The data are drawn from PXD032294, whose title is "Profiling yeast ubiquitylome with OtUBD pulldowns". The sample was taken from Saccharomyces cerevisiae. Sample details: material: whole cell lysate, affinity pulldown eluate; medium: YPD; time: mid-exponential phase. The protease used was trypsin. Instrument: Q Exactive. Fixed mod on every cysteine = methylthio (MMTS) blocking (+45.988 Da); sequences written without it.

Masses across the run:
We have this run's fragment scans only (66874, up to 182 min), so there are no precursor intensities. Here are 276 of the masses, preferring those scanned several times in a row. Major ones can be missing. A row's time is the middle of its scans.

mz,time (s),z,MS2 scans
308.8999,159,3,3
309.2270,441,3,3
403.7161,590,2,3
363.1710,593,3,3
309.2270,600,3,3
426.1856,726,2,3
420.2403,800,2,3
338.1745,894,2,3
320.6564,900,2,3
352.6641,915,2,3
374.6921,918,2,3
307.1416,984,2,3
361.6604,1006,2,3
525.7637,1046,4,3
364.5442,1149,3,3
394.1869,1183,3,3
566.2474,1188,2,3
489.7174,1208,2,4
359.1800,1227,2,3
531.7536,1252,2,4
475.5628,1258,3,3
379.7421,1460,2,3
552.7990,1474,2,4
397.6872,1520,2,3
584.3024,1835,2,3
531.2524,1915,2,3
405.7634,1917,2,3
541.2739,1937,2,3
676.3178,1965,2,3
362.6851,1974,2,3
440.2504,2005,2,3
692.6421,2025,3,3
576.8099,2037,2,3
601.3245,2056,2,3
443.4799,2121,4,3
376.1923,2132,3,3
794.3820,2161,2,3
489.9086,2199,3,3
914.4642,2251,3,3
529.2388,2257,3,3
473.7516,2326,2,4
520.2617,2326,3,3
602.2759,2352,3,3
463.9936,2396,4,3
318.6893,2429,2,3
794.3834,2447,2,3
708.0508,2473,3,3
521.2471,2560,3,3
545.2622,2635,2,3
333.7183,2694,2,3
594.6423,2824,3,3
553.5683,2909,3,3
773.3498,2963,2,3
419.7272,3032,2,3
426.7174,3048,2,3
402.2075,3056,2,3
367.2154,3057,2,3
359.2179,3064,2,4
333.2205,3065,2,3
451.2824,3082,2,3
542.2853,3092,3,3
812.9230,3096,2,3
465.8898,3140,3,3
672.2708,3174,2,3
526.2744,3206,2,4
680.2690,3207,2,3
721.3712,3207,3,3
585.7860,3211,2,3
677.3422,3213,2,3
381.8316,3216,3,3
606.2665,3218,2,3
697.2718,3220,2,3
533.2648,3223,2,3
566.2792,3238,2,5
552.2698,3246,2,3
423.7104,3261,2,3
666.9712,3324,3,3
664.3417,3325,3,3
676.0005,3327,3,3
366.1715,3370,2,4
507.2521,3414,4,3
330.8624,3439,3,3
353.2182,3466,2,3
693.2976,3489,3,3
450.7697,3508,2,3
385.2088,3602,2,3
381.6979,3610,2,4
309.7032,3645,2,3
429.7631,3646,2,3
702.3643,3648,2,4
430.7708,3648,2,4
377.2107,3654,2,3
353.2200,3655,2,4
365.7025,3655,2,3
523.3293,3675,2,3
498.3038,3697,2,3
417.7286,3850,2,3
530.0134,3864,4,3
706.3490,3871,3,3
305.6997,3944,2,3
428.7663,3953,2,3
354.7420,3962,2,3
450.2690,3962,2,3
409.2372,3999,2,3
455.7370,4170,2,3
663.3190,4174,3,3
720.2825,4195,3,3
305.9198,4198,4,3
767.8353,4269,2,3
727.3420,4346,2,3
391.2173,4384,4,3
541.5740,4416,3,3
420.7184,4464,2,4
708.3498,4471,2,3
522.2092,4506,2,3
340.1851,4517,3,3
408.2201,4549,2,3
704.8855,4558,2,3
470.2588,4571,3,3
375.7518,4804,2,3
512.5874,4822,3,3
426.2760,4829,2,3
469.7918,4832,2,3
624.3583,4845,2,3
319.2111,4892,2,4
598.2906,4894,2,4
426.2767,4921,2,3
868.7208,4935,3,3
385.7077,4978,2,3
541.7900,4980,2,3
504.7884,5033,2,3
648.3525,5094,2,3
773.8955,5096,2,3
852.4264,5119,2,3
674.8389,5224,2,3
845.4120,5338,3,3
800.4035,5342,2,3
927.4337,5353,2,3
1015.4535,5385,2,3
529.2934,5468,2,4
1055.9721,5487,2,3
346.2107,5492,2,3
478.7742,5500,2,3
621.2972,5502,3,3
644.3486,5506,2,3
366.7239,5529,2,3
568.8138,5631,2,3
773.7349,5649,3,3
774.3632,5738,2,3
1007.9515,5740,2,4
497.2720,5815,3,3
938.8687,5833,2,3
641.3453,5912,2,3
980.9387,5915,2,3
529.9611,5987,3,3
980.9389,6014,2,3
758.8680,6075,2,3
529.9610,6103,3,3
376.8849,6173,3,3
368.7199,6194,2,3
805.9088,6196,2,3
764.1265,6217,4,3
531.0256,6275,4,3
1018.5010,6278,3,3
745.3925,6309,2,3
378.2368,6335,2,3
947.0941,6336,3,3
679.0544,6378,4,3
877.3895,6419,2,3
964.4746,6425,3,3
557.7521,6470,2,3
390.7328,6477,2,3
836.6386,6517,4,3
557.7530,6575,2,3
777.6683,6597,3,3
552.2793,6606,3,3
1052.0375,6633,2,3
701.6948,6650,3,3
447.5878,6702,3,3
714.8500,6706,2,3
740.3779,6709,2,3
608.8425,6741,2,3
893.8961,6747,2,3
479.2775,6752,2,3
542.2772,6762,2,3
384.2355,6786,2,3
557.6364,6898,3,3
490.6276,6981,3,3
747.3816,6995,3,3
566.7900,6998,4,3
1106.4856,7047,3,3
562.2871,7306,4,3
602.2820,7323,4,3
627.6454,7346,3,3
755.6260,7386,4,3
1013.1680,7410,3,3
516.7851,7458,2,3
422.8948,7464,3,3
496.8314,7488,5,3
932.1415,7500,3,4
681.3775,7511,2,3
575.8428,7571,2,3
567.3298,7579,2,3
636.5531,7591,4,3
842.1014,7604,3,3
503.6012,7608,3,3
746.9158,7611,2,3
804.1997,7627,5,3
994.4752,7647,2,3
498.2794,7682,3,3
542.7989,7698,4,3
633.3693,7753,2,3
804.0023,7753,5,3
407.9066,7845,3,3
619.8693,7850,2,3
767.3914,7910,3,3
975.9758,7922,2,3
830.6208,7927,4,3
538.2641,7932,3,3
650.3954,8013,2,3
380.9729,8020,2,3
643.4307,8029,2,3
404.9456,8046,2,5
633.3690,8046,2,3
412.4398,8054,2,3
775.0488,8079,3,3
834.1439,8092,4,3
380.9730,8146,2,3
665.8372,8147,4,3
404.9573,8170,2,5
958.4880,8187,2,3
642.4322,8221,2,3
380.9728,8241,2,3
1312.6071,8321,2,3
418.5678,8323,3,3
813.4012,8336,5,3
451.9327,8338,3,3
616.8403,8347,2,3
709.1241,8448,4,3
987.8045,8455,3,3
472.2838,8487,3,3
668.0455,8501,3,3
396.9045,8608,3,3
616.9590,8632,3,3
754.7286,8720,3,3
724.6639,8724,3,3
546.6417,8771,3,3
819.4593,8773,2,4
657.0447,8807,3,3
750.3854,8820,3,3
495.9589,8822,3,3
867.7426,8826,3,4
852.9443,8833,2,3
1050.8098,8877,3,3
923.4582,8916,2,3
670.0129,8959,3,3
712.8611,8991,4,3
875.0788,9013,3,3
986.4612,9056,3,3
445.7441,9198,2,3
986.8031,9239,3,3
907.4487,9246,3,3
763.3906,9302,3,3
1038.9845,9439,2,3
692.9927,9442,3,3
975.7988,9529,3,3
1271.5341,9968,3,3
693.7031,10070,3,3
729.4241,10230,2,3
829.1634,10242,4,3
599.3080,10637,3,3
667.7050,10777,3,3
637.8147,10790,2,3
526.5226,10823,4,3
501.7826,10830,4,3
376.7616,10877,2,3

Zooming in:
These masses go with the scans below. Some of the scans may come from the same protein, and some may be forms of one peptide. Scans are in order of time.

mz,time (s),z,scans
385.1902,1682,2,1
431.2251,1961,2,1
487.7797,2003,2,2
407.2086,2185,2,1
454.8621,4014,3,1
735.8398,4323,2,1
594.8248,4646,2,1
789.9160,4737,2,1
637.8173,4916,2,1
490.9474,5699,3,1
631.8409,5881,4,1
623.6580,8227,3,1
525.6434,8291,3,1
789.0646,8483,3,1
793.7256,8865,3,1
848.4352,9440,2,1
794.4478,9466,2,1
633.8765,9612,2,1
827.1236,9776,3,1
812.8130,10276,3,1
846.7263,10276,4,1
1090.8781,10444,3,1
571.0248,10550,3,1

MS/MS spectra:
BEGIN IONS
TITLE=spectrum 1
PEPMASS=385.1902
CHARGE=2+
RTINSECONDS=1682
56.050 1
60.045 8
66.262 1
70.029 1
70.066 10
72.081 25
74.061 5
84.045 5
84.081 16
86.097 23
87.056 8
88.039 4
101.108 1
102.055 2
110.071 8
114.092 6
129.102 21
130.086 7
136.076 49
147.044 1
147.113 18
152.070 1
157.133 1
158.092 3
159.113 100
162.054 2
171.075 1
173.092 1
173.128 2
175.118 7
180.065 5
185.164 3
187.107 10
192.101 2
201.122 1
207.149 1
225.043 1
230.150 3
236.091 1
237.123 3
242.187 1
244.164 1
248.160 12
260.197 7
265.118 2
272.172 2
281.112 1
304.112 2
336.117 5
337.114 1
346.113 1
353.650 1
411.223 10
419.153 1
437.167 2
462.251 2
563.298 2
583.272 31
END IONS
Candidate sequences: {"SVGDYTK": 0.90}
Fragment ions:
60.045: a1
72.081: immonium V
74.061: immonium T
84.081: immonium K-NH3
88.039: immonium D
101.108: immonium K
129.102: y1-H2O
130.086: y1-NH3
136.076: immonium Y
147.113: y1
159.113: a2
187.107: b2
230.150: y2-H2O
237.123: YT-CO internal
248.160: y2
265.118: YT internal
336.117: GDY internal
411.223: y3
437.167: GDYT internal
583.272: y5

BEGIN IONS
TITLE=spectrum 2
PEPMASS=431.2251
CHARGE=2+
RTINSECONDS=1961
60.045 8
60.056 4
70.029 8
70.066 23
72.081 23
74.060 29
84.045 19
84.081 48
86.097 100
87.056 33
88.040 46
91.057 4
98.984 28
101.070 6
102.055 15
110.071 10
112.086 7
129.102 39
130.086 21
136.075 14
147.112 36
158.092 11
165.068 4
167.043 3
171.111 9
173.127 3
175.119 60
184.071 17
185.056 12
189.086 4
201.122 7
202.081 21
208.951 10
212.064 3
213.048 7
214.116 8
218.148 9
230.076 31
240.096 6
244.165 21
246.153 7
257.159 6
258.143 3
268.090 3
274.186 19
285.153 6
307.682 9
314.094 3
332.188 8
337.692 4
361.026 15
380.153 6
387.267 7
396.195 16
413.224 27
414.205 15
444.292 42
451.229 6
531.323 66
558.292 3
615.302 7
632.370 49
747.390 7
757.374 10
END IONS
Candidate sequences: {"NDTSGIVR": 0.99}
Fragment ions:
60.045: immonium S
72.081: immonium V
74.060: immonium T
86.097: immonium L/I
87.056: a1
88.040: immonium D
112.086: immonium R-NH3
158.092: y1-NH3
171.111: GI internal
175.119: y1
189.086: TS internal
202.081: a2
212.064: b2-H2O
213.048: b2-NH3
230.076: b2
257.159: y2-NH3
258.143: SGI internal
274.186: y2
307.682: y6-H2O²⁺
314.094: b3-NH3
387.267: y3
444.292: y4
531.323: y5
632.370: y6
747.390: y7

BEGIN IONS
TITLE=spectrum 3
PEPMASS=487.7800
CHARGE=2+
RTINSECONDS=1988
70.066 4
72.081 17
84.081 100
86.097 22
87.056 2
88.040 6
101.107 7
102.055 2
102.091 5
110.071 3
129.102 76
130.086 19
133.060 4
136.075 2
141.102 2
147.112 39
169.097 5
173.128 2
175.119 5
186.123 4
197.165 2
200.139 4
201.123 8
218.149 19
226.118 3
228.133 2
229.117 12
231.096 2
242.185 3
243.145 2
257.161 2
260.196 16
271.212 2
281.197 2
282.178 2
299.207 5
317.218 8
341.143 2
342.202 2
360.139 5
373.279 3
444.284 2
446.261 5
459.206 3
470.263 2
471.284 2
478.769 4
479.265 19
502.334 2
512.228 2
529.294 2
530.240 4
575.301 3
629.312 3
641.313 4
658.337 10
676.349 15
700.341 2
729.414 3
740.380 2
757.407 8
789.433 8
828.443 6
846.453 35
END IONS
Candidate sequences: {"KGITEEVAK": 0.99}
Fragment ions:
72.081: immonium V
84.081: immonium K-NH3
86.097: immonium L/I
101.107: a1
102.055: immonium E
129.102: y1-H2O
130.086: y1-NH3
147.112: y1
169.097: b2-NH3
186.123: b2
200.139: y2-H2O
201.123: y2-NH3
218.149: y2
229.117: EV internal
231.096: TE internal
271.212: a3
281.197: b3-H2O
282.178: b3-NH3
299.207: b3
317.218: y3
360.139: TEE internal
446.261: y4
459.206: TEEV internal
478.769: precursor-H2O²⁺
479.265: precursor-NH3²⁺
529.294: b5
575.301: y5
641.313: b6-NH3
658.337: b6
676.349: y6
729.414: a7
740.380: b7-NH3
757.407: b7
789.433: y7
828.443: b8
846.453: y8

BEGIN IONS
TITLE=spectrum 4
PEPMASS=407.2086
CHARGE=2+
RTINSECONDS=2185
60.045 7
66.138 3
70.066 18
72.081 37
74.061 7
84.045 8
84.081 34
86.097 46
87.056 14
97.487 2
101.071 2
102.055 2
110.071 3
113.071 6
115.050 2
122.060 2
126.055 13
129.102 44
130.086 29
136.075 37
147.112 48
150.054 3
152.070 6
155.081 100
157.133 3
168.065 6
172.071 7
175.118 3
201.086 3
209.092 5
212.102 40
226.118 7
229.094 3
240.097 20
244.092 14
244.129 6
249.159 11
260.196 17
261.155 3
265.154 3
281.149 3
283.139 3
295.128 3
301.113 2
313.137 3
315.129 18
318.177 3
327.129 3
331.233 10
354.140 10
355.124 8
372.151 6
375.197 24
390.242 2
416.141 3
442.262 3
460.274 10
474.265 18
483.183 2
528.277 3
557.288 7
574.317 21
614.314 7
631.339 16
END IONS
Candidate sequences: {"SHEEAIK": 0.95}
Fragment ions:
60.045: a1
84.045: immonium E-H2O
84.081: immonium K-NH3
86.097: immonium L/I
102.055: immonium E
110.071: immonium H
129.102: y1-H2O
130.086: y1-NH3
147.112: y1
260.196: y2
331.233: y3
354.140: b3
442.262: y4-H2O
460.274: y4
483.183: b4

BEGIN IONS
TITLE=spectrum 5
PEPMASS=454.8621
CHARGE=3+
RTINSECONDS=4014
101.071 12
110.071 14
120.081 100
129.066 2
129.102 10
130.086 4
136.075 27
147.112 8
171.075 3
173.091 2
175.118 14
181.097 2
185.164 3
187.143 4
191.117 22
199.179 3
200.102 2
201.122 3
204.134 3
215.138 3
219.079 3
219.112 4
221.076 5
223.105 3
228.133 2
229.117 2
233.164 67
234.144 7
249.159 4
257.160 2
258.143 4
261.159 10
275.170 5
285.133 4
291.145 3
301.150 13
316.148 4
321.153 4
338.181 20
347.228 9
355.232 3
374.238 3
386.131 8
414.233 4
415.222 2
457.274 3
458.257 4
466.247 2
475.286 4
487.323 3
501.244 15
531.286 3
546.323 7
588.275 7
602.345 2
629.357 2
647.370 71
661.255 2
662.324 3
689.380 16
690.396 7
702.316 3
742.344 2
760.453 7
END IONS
Candidate sequences: {"CVHFQNSYYR": 0.99}
Fragment ions:
101.071: immonium Q
110.071: immonium H
120.081: immonium F
136.075: immonium Y
175.118: y1
221.076: a2
321.153: y2-NH3
338.181: y2
386.131: b3
501.244: y3
588.275: y4
661.255: b5
702.316: y5

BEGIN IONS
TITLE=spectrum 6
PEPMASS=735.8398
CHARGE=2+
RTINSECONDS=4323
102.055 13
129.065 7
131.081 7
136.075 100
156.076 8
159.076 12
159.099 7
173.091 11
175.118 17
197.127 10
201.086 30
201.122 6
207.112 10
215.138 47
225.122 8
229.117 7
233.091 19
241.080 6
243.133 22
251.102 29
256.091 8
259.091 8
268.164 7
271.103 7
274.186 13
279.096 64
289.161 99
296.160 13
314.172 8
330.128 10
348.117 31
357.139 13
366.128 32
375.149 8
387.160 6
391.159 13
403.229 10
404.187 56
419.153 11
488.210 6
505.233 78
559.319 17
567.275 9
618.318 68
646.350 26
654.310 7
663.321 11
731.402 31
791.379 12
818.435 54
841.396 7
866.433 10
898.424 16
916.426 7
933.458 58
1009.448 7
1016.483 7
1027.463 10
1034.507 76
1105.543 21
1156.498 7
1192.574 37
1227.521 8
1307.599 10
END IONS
Candidate sequences: {"YDSATDSLLTN(deam)GGR": 0.98}
Fragment ions:
131.081: SA-CO internal
136.075: immonium Y
159.076: SA internal
173.091: AT internal
175.118: y1
197.127: LT-H2O internal
201.122: SL internal
215.138: LT internal
251.102: a2
279.096: b2
289.161: y3
348.117: b3-H2O
366.128: b3
375.149: DSAT internal
387.160: y4-NH3
404.187: y4
419.153: b4-H2O
488.210: y5-NH3
505.233: y5
618.318: y6
654.310: y13²⁺
731.402: y7
818.435: y8
916.426: y9-NH3
933.458: y9
1034.507: y10
1105.543: y11
1192.574: y12
1307.599: y13

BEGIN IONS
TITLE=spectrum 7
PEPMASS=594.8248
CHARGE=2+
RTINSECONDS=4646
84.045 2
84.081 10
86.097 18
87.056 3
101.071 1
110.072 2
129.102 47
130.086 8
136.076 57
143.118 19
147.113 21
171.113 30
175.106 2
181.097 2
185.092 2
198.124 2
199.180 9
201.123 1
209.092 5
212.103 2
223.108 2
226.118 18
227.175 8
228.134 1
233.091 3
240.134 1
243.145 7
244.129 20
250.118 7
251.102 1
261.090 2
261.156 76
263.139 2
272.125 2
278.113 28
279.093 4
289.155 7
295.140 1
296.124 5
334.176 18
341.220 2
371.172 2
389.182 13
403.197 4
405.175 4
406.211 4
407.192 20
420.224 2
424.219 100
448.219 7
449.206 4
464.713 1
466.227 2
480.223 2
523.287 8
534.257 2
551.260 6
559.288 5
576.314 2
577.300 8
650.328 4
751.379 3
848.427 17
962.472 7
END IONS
Candidate sequences: {"LLNPTVASSMR": 0.90}
Fragment ions:
86.097: immonium L/I
87.056: immonium N
199.180: a2
227.175: b2
341.220: b3
480.223: y4
551.260: y5
650.328: y6
751.379: y7
848.427: y8
962.472: y9

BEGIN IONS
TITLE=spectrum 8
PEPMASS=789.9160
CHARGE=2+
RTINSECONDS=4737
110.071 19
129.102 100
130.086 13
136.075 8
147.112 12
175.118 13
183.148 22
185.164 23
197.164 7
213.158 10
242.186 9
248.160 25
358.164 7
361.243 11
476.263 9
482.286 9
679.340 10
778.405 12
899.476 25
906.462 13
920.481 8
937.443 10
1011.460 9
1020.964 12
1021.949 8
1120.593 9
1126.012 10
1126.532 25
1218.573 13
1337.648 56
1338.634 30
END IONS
Candidate sequences: {"KISNTDTTLEDLTK": 0.90}
Fragment ions:
129.102: y1-H2O
130.086: y1-NH3
147.112: y1
242.186: b2
248.160: y2
361.243: y3
476.263: y4
920.481: y8
1218.573: b11
1337.648: y12

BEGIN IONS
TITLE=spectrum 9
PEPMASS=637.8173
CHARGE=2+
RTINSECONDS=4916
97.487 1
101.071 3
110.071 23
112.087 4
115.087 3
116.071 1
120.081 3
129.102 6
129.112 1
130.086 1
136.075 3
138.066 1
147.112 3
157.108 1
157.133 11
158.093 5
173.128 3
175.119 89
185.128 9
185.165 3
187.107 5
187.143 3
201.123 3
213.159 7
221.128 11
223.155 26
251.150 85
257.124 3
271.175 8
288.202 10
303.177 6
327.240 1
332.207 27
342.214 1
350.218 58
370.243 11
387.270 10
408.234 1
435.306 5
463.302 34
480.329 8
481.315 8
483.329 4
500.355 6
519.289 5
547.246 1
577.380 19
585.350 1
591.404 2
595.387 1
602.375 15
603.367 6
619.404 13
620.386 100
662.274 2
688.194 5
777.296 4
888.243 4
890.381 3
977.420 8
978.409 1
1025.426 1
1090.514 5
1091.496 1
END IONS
Candidate sequences: {"AILSLDDEDQR": 0.99}
Fragment ions:
101.071: immonium Q
112.087: immonium R-NH3
129.112: immonium R
157.108: y1-H2O
157.133: a2
158.093: y1-NH3
175.119: y1
185.128: b2
303.177: y2
547.246: y4
662.274: y5
777.296: y6
890.381: y7
977.420: y8

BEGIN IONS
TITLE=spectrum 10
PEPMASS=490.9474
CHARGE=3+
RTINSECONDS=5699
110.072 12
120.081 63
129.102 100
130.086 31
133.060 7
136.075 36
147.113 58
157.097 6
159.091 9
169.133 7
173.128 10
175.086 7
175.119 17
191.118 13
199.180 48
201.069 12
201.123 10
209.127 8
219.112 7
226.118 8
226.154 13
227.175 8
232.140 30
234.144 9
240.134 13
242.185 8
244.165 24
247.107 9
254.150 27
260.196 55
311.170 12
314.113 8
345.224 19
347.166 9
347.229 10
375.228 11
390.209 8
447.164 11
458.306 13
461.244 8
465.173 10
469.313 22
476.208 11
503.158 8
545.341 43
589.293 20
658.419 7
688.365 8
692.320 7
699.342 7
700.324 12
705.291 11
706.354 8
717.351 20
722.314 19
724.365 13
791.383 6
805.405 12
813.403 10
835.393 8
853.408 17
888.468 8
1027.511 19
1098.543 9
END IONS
Candidate sequences: {"INNKIDDISLIGR": 0.90}
Fragment ions:
175.119: y1
232.140: y2
345.224: y3
458.306: y4
545.341: y5
658.419: y6
813.403: b7
888.468: y8

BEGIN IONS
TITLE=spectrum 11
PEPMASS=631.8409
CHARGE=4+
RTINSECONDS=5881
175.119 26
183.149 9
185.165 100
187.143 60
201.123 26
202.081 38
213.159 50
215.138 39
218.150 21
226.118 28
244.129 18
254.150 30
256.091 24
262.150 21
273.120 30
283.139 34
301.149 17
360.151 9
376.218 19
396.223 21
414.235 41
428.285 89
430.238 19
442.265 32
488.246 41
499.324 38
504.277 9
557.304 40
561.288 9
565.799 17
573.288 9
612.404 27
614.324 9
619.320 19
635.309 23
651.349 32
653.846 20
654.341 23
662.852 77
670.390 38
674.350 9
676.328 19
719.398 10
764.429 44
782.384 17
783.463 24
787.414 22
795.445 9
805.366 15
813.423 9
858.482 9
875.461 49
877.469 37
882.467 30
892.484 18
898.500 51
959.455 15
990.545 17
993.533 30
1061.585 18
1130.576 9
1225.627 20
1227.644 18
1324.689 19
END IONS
Candidate sequences: {"GDKITLDTDKLPPHTQIFQAGTK": 0.99}
Fragment ions:
244.129: y5-NH3²⁺
283.139: b3-H2O
301.149: b3
376.218: y4
396.223: b4-H2O
414.235: b4
504.277: y5
565.799: y10²⁺
614.324: y11²⁺
651.349: y6
653.846: y12-H2O²⁺
654.341: y12-NH3²⁺
662.852: y12²⁺
719.398: y13²⁺
764.429: y7
875.461: y8-NH3
882.467: y16-H2O²⁺
892.484: y8
959.455: b9
993.533: y9
1227.644: y11
1324.689: y12

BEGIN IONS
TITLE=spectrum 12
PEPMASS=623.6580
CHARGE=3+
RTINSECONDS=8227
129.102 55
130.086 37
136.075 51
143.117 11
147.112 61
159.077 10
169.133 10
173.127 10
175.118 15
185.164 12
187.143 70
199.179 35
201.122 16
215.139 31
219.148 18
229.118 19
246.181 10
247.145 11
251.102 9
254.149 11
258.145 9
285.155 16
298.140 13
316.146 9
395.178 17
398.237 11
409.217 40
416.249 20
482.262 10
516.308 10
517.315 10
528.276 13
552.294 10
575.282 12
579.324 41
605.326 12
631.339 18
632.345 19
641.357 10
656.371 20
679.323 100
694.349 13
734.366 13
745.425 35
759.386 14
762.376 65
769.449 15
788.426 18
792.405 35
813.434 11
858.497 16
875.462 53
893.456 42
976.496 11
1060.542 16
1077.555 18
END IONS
Candidate sequences: {"VFTREELTTLGNICVK": 0.99}
Fragment ions:
129.102: y1-H2O
130.086: y1-NH3
147.112: y1
219.148: a2
246.181: y2
247.145: b2
285.155: LGN internal
395.178: y3
398.237: LGNI internal
528.276: REEL internal
679.323: y6
762.376: b6
792.405: y7
875.462: b7
893.456: y8
1077.555: b9

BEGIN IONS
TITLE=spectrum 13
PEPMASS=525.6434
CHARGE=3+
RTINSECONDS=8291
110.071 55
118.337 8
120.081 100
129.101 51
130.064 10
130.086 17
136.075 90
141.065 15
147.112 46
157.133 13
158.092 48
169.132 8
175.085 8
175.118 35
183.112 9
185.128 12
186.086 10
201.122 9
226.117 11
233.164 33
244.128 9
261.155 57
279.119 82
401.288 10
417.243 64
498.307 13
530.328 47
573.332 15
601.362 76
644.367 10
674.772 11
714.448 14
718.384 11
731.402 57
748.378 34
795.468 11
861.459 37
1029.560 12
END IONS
Candidate sequences: {"YLDKDILIALGVNK": 0.99}
Fragment ions:
129.101: y1-H2O
130.086: y1-NH3
136.075: immonium Y
147.112: y1
157.133: IA-CO internal
185.128: IA internal
244.128: y2-NH3
261.155: y2
417.243: y4
530.328: y5
601.362: y6
714.448: y7
748.378: b6
861.459: b7

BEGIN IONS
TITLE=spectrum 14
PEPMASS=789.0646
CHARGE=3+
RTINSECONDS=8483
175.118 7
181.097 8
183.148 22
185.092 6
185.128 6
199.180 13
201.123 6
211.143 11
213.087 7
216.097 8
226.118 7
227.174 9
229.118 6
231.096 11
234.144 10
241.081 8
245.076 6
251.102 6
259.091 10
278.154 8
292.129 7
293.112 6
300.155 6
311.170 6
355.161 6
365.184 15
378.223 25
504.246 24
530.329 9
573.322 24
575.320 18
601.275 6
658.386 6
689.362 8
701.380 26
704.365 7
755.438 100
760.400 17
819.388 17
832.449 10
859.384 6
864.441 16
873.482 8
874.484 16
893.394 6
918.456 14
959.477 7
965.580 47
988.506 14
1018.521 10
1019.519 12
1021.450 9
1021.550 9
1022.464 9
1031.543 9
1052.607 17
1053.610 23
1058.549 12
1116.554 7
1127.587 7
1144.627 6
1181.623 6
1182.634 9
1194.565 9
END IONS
Candidate sequences: {"YKPNVLDEVINDTYGAPDLTK": 0.85, "something else": 0.15}
Fragment ions:
573.322: y5
701.380: y7
864.441: y8
959.477: b8
1058.549: b9
1194.565: y11

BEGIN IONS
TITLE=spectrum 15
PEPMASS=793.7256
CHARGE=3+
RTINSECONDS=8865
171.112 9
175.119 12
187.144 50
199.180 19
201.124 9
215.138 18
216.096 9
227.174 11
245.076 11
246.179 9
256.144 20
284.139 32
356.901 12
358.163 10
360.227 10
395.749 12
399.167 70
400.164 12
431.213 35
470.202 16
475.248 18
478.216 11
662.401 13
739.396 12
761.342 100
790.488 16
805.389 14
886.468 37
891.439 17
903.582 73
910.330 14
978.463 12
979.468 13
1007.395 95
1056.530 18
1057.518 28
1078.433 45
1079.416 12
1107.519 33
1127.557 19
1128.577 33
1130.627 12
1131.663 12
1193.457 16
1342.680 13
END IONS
Candidate sequences: {"KIIQHVALPWDAPCPWDESK": 0.90}
Fragment ions:
360.227: b6²⁺
395.749: b7²⁺
399.167: PWD internal
470.202: PWDA internal
478.216: y4
761.342: y6
790.488: b7
903.582: b8
910.330: y7
1007.395: y8
1078.433: y9
1193.457: y10

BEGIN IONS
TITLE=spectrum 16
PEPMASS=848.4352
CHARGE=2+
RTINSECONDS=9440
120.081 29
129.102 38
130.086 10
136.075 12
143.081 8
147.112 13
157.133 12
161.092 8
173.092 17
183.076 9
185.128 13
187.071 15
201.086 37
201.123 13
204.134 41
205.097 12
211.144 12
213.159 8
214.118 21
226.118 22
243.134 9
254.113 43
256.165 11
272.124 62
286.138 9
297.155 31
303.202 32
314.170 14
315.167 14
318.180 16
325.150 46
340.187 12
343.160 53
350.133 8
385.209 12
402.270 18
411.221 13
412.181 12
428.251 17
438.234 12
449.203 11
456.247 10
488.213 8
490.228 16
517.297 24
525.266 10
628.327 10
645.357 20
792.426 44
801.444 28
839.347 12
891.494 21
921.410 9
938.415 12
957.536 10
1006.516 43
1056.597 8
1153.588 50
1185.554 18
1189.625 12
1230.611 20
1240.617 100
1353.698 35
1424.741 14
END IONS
Candidate sequences: {"EAAALSFDVFQDVVGK": 0.99}
Fragment ions:
120.081: immonium F
129.102: y1-H2O
130.086: y1-NH3
143.081: AA internal
147.112: y1
157.133: AL-CO internal
173.092: a2
183.076: b2-H2O
185.128: AL internal
201.086: b2
201.123: LS internal
204.134: y2
214.118: AAA internal
254.113: b3-H2O
256.165: AAL internal
272.124: b3
303.202: y3
314.170: DVV internal
315.167: a4
325.150: b4-H2O
343.160: b4
350.133: SFD internal
402.270: y4
428.251: a5
438.234: b5-H2O
449.203: SFDV internal
456.247: b5
490.228: DVFQ internal
517.297: y5
525.266: b6-H2O
628.327: y6-NH3
645.357: y6
792.426: y7
891.494: y8
1006.516: y9
1153.588: y10
1240.617: y11
1353.698: y12
1424.741: y13

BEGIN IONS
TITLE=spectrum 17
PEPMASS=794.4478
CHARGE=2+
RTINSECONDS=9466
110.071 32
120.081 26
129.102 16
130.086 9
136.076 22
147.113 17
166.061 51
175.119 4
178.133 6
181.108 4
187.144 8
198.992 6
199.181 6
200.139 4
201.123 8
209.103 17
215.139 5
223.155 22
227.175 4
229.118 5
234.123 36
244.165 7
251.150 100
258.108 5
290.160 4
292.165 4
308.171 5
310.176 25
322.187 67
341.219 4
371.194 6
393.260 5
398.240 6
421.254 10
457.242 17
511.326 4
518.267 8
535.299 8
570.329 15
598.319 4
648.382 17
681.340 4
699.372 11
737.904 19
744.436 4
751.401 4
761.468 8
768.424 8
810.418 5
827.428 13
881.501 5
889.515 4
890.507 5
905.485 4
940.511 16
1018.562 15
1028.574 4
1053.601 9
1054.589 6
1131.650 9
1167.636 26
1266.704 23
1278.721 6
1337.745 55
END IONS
Candidate sequences: {"IHAVNLLQELFYK": 0.99}
Fragment ions:
110.071: immonium H
120.081: immonium F
129.102: y1-H2O
130.086: y1-NH3
136.076: immonium Y
147.113: y1
181.108: HA-CO internal
199.181: LL-CO internal
209.103: HA internal
223.155: a2
227.175: LL internal
251.150: b2
258.108: QE internal
292.165: y2-H2O
308.171: HAV internal
310.176: y2
322.187: b3
341.219: NLL internal
371.194: LQE internal
393.260: a4
398.240: AVNL internal
421.254: b4
457.242: y3
518.267: b5-NH3
535.299: b5
570.329: y4
648.382: b6
699.372: y5
737.904: y12²⁺
744.436: b7-NH3
761.468: b7
827.428: y6
889.515: b8
940.511: y7
1018.562: b9
1053.601: y8
1131.650: b10
1167.636: y9
1266.704: y10
1278.721: b11
1337.745: y11

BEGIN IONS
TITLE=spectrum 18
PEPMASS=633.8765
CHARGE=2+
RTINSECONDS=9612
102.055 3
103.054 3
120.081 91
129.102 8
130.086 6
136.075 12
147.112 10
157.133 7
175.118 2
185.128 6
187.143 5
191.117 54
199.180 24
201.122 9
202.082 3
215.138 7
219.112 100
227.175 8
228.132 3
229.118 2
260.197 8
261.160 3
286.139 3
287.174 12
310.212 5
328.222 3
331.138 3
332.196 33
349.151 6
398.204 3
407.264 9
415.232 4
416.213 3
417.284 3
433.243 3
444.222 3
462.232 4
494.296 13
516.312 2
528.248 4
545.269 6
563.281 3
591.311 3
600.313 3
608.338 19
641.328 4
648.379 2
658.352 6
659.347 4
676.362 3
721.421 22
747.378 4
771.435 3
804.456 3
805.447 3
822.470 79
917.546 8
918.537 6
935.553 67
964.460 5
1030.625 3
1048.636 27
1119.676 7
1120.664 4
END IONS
Candidate sequences: {"FAILTLNSFLK": 0.99}
Fragment ions:
120.081: immonium F
129.102: y1-H2O
130.086: y1-NH3
147.112: y1
157.133: AI-CO internal
185.128: AI internal
187.143: LT-CO internal
191.117: a2
199.180: IL-CO internal
202.082: NS internal
215.138: LT internal
219.112: b2
227.175: IL internal
228.132: LN internal
260.197: y2
261.160: FL internal
310.212: ILT-H2O internal
328.222: ILT internal
331.138: NSF-H2O internal
332.196: b3
349.151: NSF internal
407.264: y3
416.213: TLNS internal
462.232: LNSF internal
494.296: y4
516.312: y9-NH3²⁺
591.311: y5-NH3
608.338: y5
721.421: y6
804.456: y7-H2O
805.447: y7-NH3
822.470: y7
917.546: y8-H2O
935.553: y8
1030.625: y9-H2O
1048.636: y9
1119.676: y10

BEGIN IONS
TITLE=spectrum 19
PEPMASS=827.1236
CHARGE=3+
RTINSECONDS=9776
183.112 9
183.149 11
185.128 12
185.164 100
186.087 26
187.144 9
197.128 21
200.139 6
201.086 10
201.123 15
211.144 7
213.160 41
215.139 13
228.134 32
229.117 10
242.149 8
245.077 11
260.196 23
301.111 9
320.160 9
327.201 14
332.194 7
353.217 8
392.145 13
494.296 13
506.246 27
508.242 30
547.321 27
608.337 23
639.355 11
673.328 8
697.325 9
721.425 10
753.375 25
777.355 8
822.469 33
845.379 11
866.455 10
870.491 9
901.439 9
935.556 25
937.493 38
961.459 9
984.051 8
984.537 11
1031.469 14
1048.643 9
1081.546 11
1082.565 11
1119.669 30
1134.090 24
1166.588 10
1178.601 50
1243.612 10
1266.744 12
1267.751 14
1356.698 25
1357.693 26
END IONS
Compared with scan 18, the neutral mass is about 1212.61 Da heavier. Recurring here: that scan's y2, y4, y5, y6, y7, y8, y9 and y10.
Candidate sequences: {"VLNADLDGETGKFAILTLNSFLK": 0.99}
Fragment ions:
185.164: a2
213.160: b2
260.196: y2
301.111: NAD internal
327.201: b3
332.194: FAI internal
494.296: y4
608.337: y5
721.425: y6
822.469: y7
935.556: y8
984.051: y18²⁺
984.537: b19-H2O²⁺
1048.643: y9
1119.669: y10
1134.090: y21²⁺
1266.744: y11
1267.751: y11 13C

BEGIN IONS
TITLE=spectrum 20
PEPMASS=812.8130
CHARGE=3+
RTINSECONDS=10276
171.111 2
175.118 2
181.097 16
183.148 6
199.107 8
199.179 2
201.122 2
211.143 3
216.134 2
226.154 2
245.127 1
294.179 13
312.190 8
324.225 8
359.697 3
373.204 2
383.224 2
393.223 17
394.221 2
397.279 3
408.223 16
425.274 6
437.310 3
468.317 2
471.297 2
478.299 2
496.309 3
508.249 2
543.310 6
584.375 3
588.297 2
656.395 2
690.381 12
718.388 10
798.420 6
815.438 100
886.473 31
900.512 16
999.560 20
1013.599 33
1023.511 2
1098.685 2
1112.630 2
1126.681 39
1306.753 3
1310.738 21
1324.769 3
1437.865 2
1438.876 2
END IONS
Candidate sequences: {"KSDVIFPILIPTLLAPPIDAFR": 0.99}
Fragment ions:
175.118: y1
183.148: PI-CO internal
199.107: b2-NH3
211.143: PI internal
216.134: b2
245.127: FP internal
294.179: IPT-H2O internal
312.190: IPT internal
324.225: PIL internal
359.697: y6²⁺
393.223: y3
394.221: b7²⁺
408.223: y7²⁺
425.274: LIPT internal
437.310: PILI internal
471.297: IFPI internal
496.309: PTLLA internal
508.249: y4
543.310: b5
690.381: b6
718.388: y6
798.420: y7-NH3
815.438: y7
886.473: y8
900.512: b8
999.560: y9
1013.599: b9
1098.685: a10
1112.630: y10
1126.681: b10
1306.753: b12-H2O
1310.738: y12
1324.769: b12
1437.865: b13
1438.876: b13 13C

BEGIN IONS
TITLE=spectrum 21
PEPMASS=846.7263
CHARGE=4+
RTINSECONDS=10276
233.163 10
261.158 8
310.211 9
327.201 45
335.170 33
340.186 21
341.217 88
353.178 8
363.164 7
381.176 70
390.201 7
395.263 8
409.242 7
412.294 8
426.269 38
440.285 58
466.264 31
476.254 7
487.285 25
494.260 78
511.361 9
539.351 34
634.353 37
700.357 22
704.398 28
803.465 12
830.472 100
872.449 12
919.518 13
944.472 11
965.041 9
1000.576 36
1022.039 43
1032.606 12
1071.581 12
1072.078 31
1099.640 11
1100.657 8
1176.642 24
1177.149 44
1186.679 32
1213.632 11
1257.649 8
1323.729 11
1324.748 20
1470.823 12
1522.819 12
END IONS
Candidate sequences: {"INLVVPGPELPLVN(deam)GITSVFHSVGIPVFGPSVK": 0.80, "something else": 0.20}
Fragment ions:
310.211: PLV internal
327.201: NLV internal
340.186: PEL internal
341.217: b3
381.176: PGPE internal
426.269: NLVV internal
440.285: b4
487.285: y5
494.260: PGPEL internal
511.361: a5
539.351: b5
634.353: y6
830.472: y8
919.518: b9
1000.576: y10
1022.039: y20²⁺
1032.606: b10
1071.581: y21²⁺
1099.640: y11
1176.642: y23²⁺
1177.149: y23²⁺ 13C
1186.679: y12
1323.729: y13

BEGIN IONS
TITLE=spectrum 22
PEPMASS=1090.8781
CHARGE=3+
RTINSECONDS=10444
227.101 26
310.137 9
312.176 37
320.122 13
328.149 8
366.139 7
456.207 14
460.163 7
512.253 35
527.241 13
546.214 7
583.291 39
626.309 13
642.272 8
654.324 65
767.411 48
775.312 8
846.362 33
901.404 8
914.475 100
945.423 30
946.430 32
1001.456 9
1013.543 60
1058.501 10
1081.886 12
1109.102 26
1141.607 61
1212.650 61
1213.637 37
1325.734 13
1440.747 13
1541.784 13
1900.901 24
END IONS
Candidate sequences: {"FGDPETQAVLSLLDDQTDLAQVFLAAAEHR": 0.99}
Fragment ions:
227.101: PE internal
310.137: PET-H2O internal
312.176: y2
320.122: b3
328.149: PET internal
456.207: PETQ internal
460.163: DDQT internal
512.253: y4
527.241: PETQA internal
546.214: b5
583.291: y5
626.309: PETQAV internal
654.324: y6
767.411: y7
775.312: b7
846.362: b8
914.475: y8
945.423: b9
946.430: b9 13C
1013.543: y9
1058.501: b10
1141.607: y10
1212.650: y11
1325.734: y12
1440.747: y13
1541.784: y14

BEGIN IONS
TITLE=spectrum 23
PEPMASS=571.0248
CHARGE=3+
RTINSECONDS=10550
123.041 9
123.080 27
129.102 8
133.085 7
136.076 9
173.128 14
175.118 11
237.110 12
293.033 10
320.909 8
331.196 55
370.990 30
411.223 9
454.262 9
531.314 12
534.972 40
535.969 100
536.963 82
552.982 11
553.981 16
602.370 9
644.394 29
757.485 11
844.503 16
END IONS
Candidate sequences: {"ISIVEVLLSLLSLPSK": 0.90}
Fragment ions:
129.102: y1-H2O
173.128: a2
331.196: y3
531.314: y5
644.394: y6
757.485: y7
844.503: y8

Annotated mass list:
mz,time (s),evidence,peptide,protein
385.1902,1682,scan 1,SVGDYTK,GCN1
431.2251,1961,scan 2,NDTSGIVR,GCN1
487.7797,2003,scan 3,KGITEEVAK,RPL24A (or a close relative)
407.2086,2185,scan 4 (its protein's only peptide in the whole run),SHEEAIK,ISA1 (rests on one peptide)
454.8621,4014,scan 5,CVHFQNSYYR,ADE57
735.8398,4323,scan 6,YDSATDSLLTN(deam)GGR,ADE57
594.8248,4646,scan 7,LLNPTVASSMR,GCN1
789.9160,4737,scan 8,KISNTDTTLEDLTK,GCN1
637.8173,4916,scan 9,AILSLDDEDQR,GCN1
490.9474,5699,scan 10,INNKIDDISLIGR,POL31
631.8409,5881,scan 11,GDKITLDTDKLPPHTQIFQAGTK,ADE57
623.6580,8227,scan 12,VFTREELTTLGNICVK,BNA3
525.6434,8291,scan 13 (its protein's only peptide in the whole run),YLDKDILIALGVNK,STE11 (rests on one peptide)
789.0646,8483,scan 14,YKPNVLDEVINDTYGAPDLTK,POL31
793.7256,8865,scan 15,KIIQHVALPWDAPCPWDESK,ADE57
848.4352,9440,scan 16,EAAALSFDVFQDVVGK,GCN1
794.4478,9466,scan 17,IHAVNLLQELFYK,GCN1
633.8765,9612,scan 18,FAILTLNSFLK,GCN1
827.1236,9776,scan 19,VLNADLDGETGKFAILTLNSFLK,GCN1
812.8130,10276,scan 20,KSDVIFPILIPTLLAPPIDAFR,GCN1
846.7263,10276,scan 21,INLVVPGPELPLVN(deam)GITSVFHSVGIPVFGPSVK (uncertain),"ADE57, if the peptide is right"
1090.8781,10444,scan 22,FGDPETQAVLSLLDDQTDLAQVFLAAAEHR,ADE57
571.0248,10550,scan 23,ISIVEVLLSLLSLPSK,GCN1

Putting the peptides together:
- Scans 1, 2, 7, 8, 9, 16, 17, 18, 19, 20 and 23: 11 peptides of eIF-2-alpha kinase activator GCN1 (GCN1, P33892). These scans cover residues 363-376, 568-580, 997-1012, 1334-1344, 1839-1846, 1969-1984, 2018-2039, 2147-2157, 2418-2440 and 2620-2626 of its 2672 residues.
- Scans 5, 6, 11, 15 and 22: 5 peptides of Bifunctional purine biosynthetic protein ADE5,7 (ADE57, P07244). These scans cover residues 303-332, 363-399, 423-432 and 647-666 of its 802 residues. Scan 21 may belong here too.
- Scans 10 and 14: 2 peptides of DNA polymerase delta small subunit (POL31, P46957). These scans cover residues 114-134 and 244-256 of its 487 residues.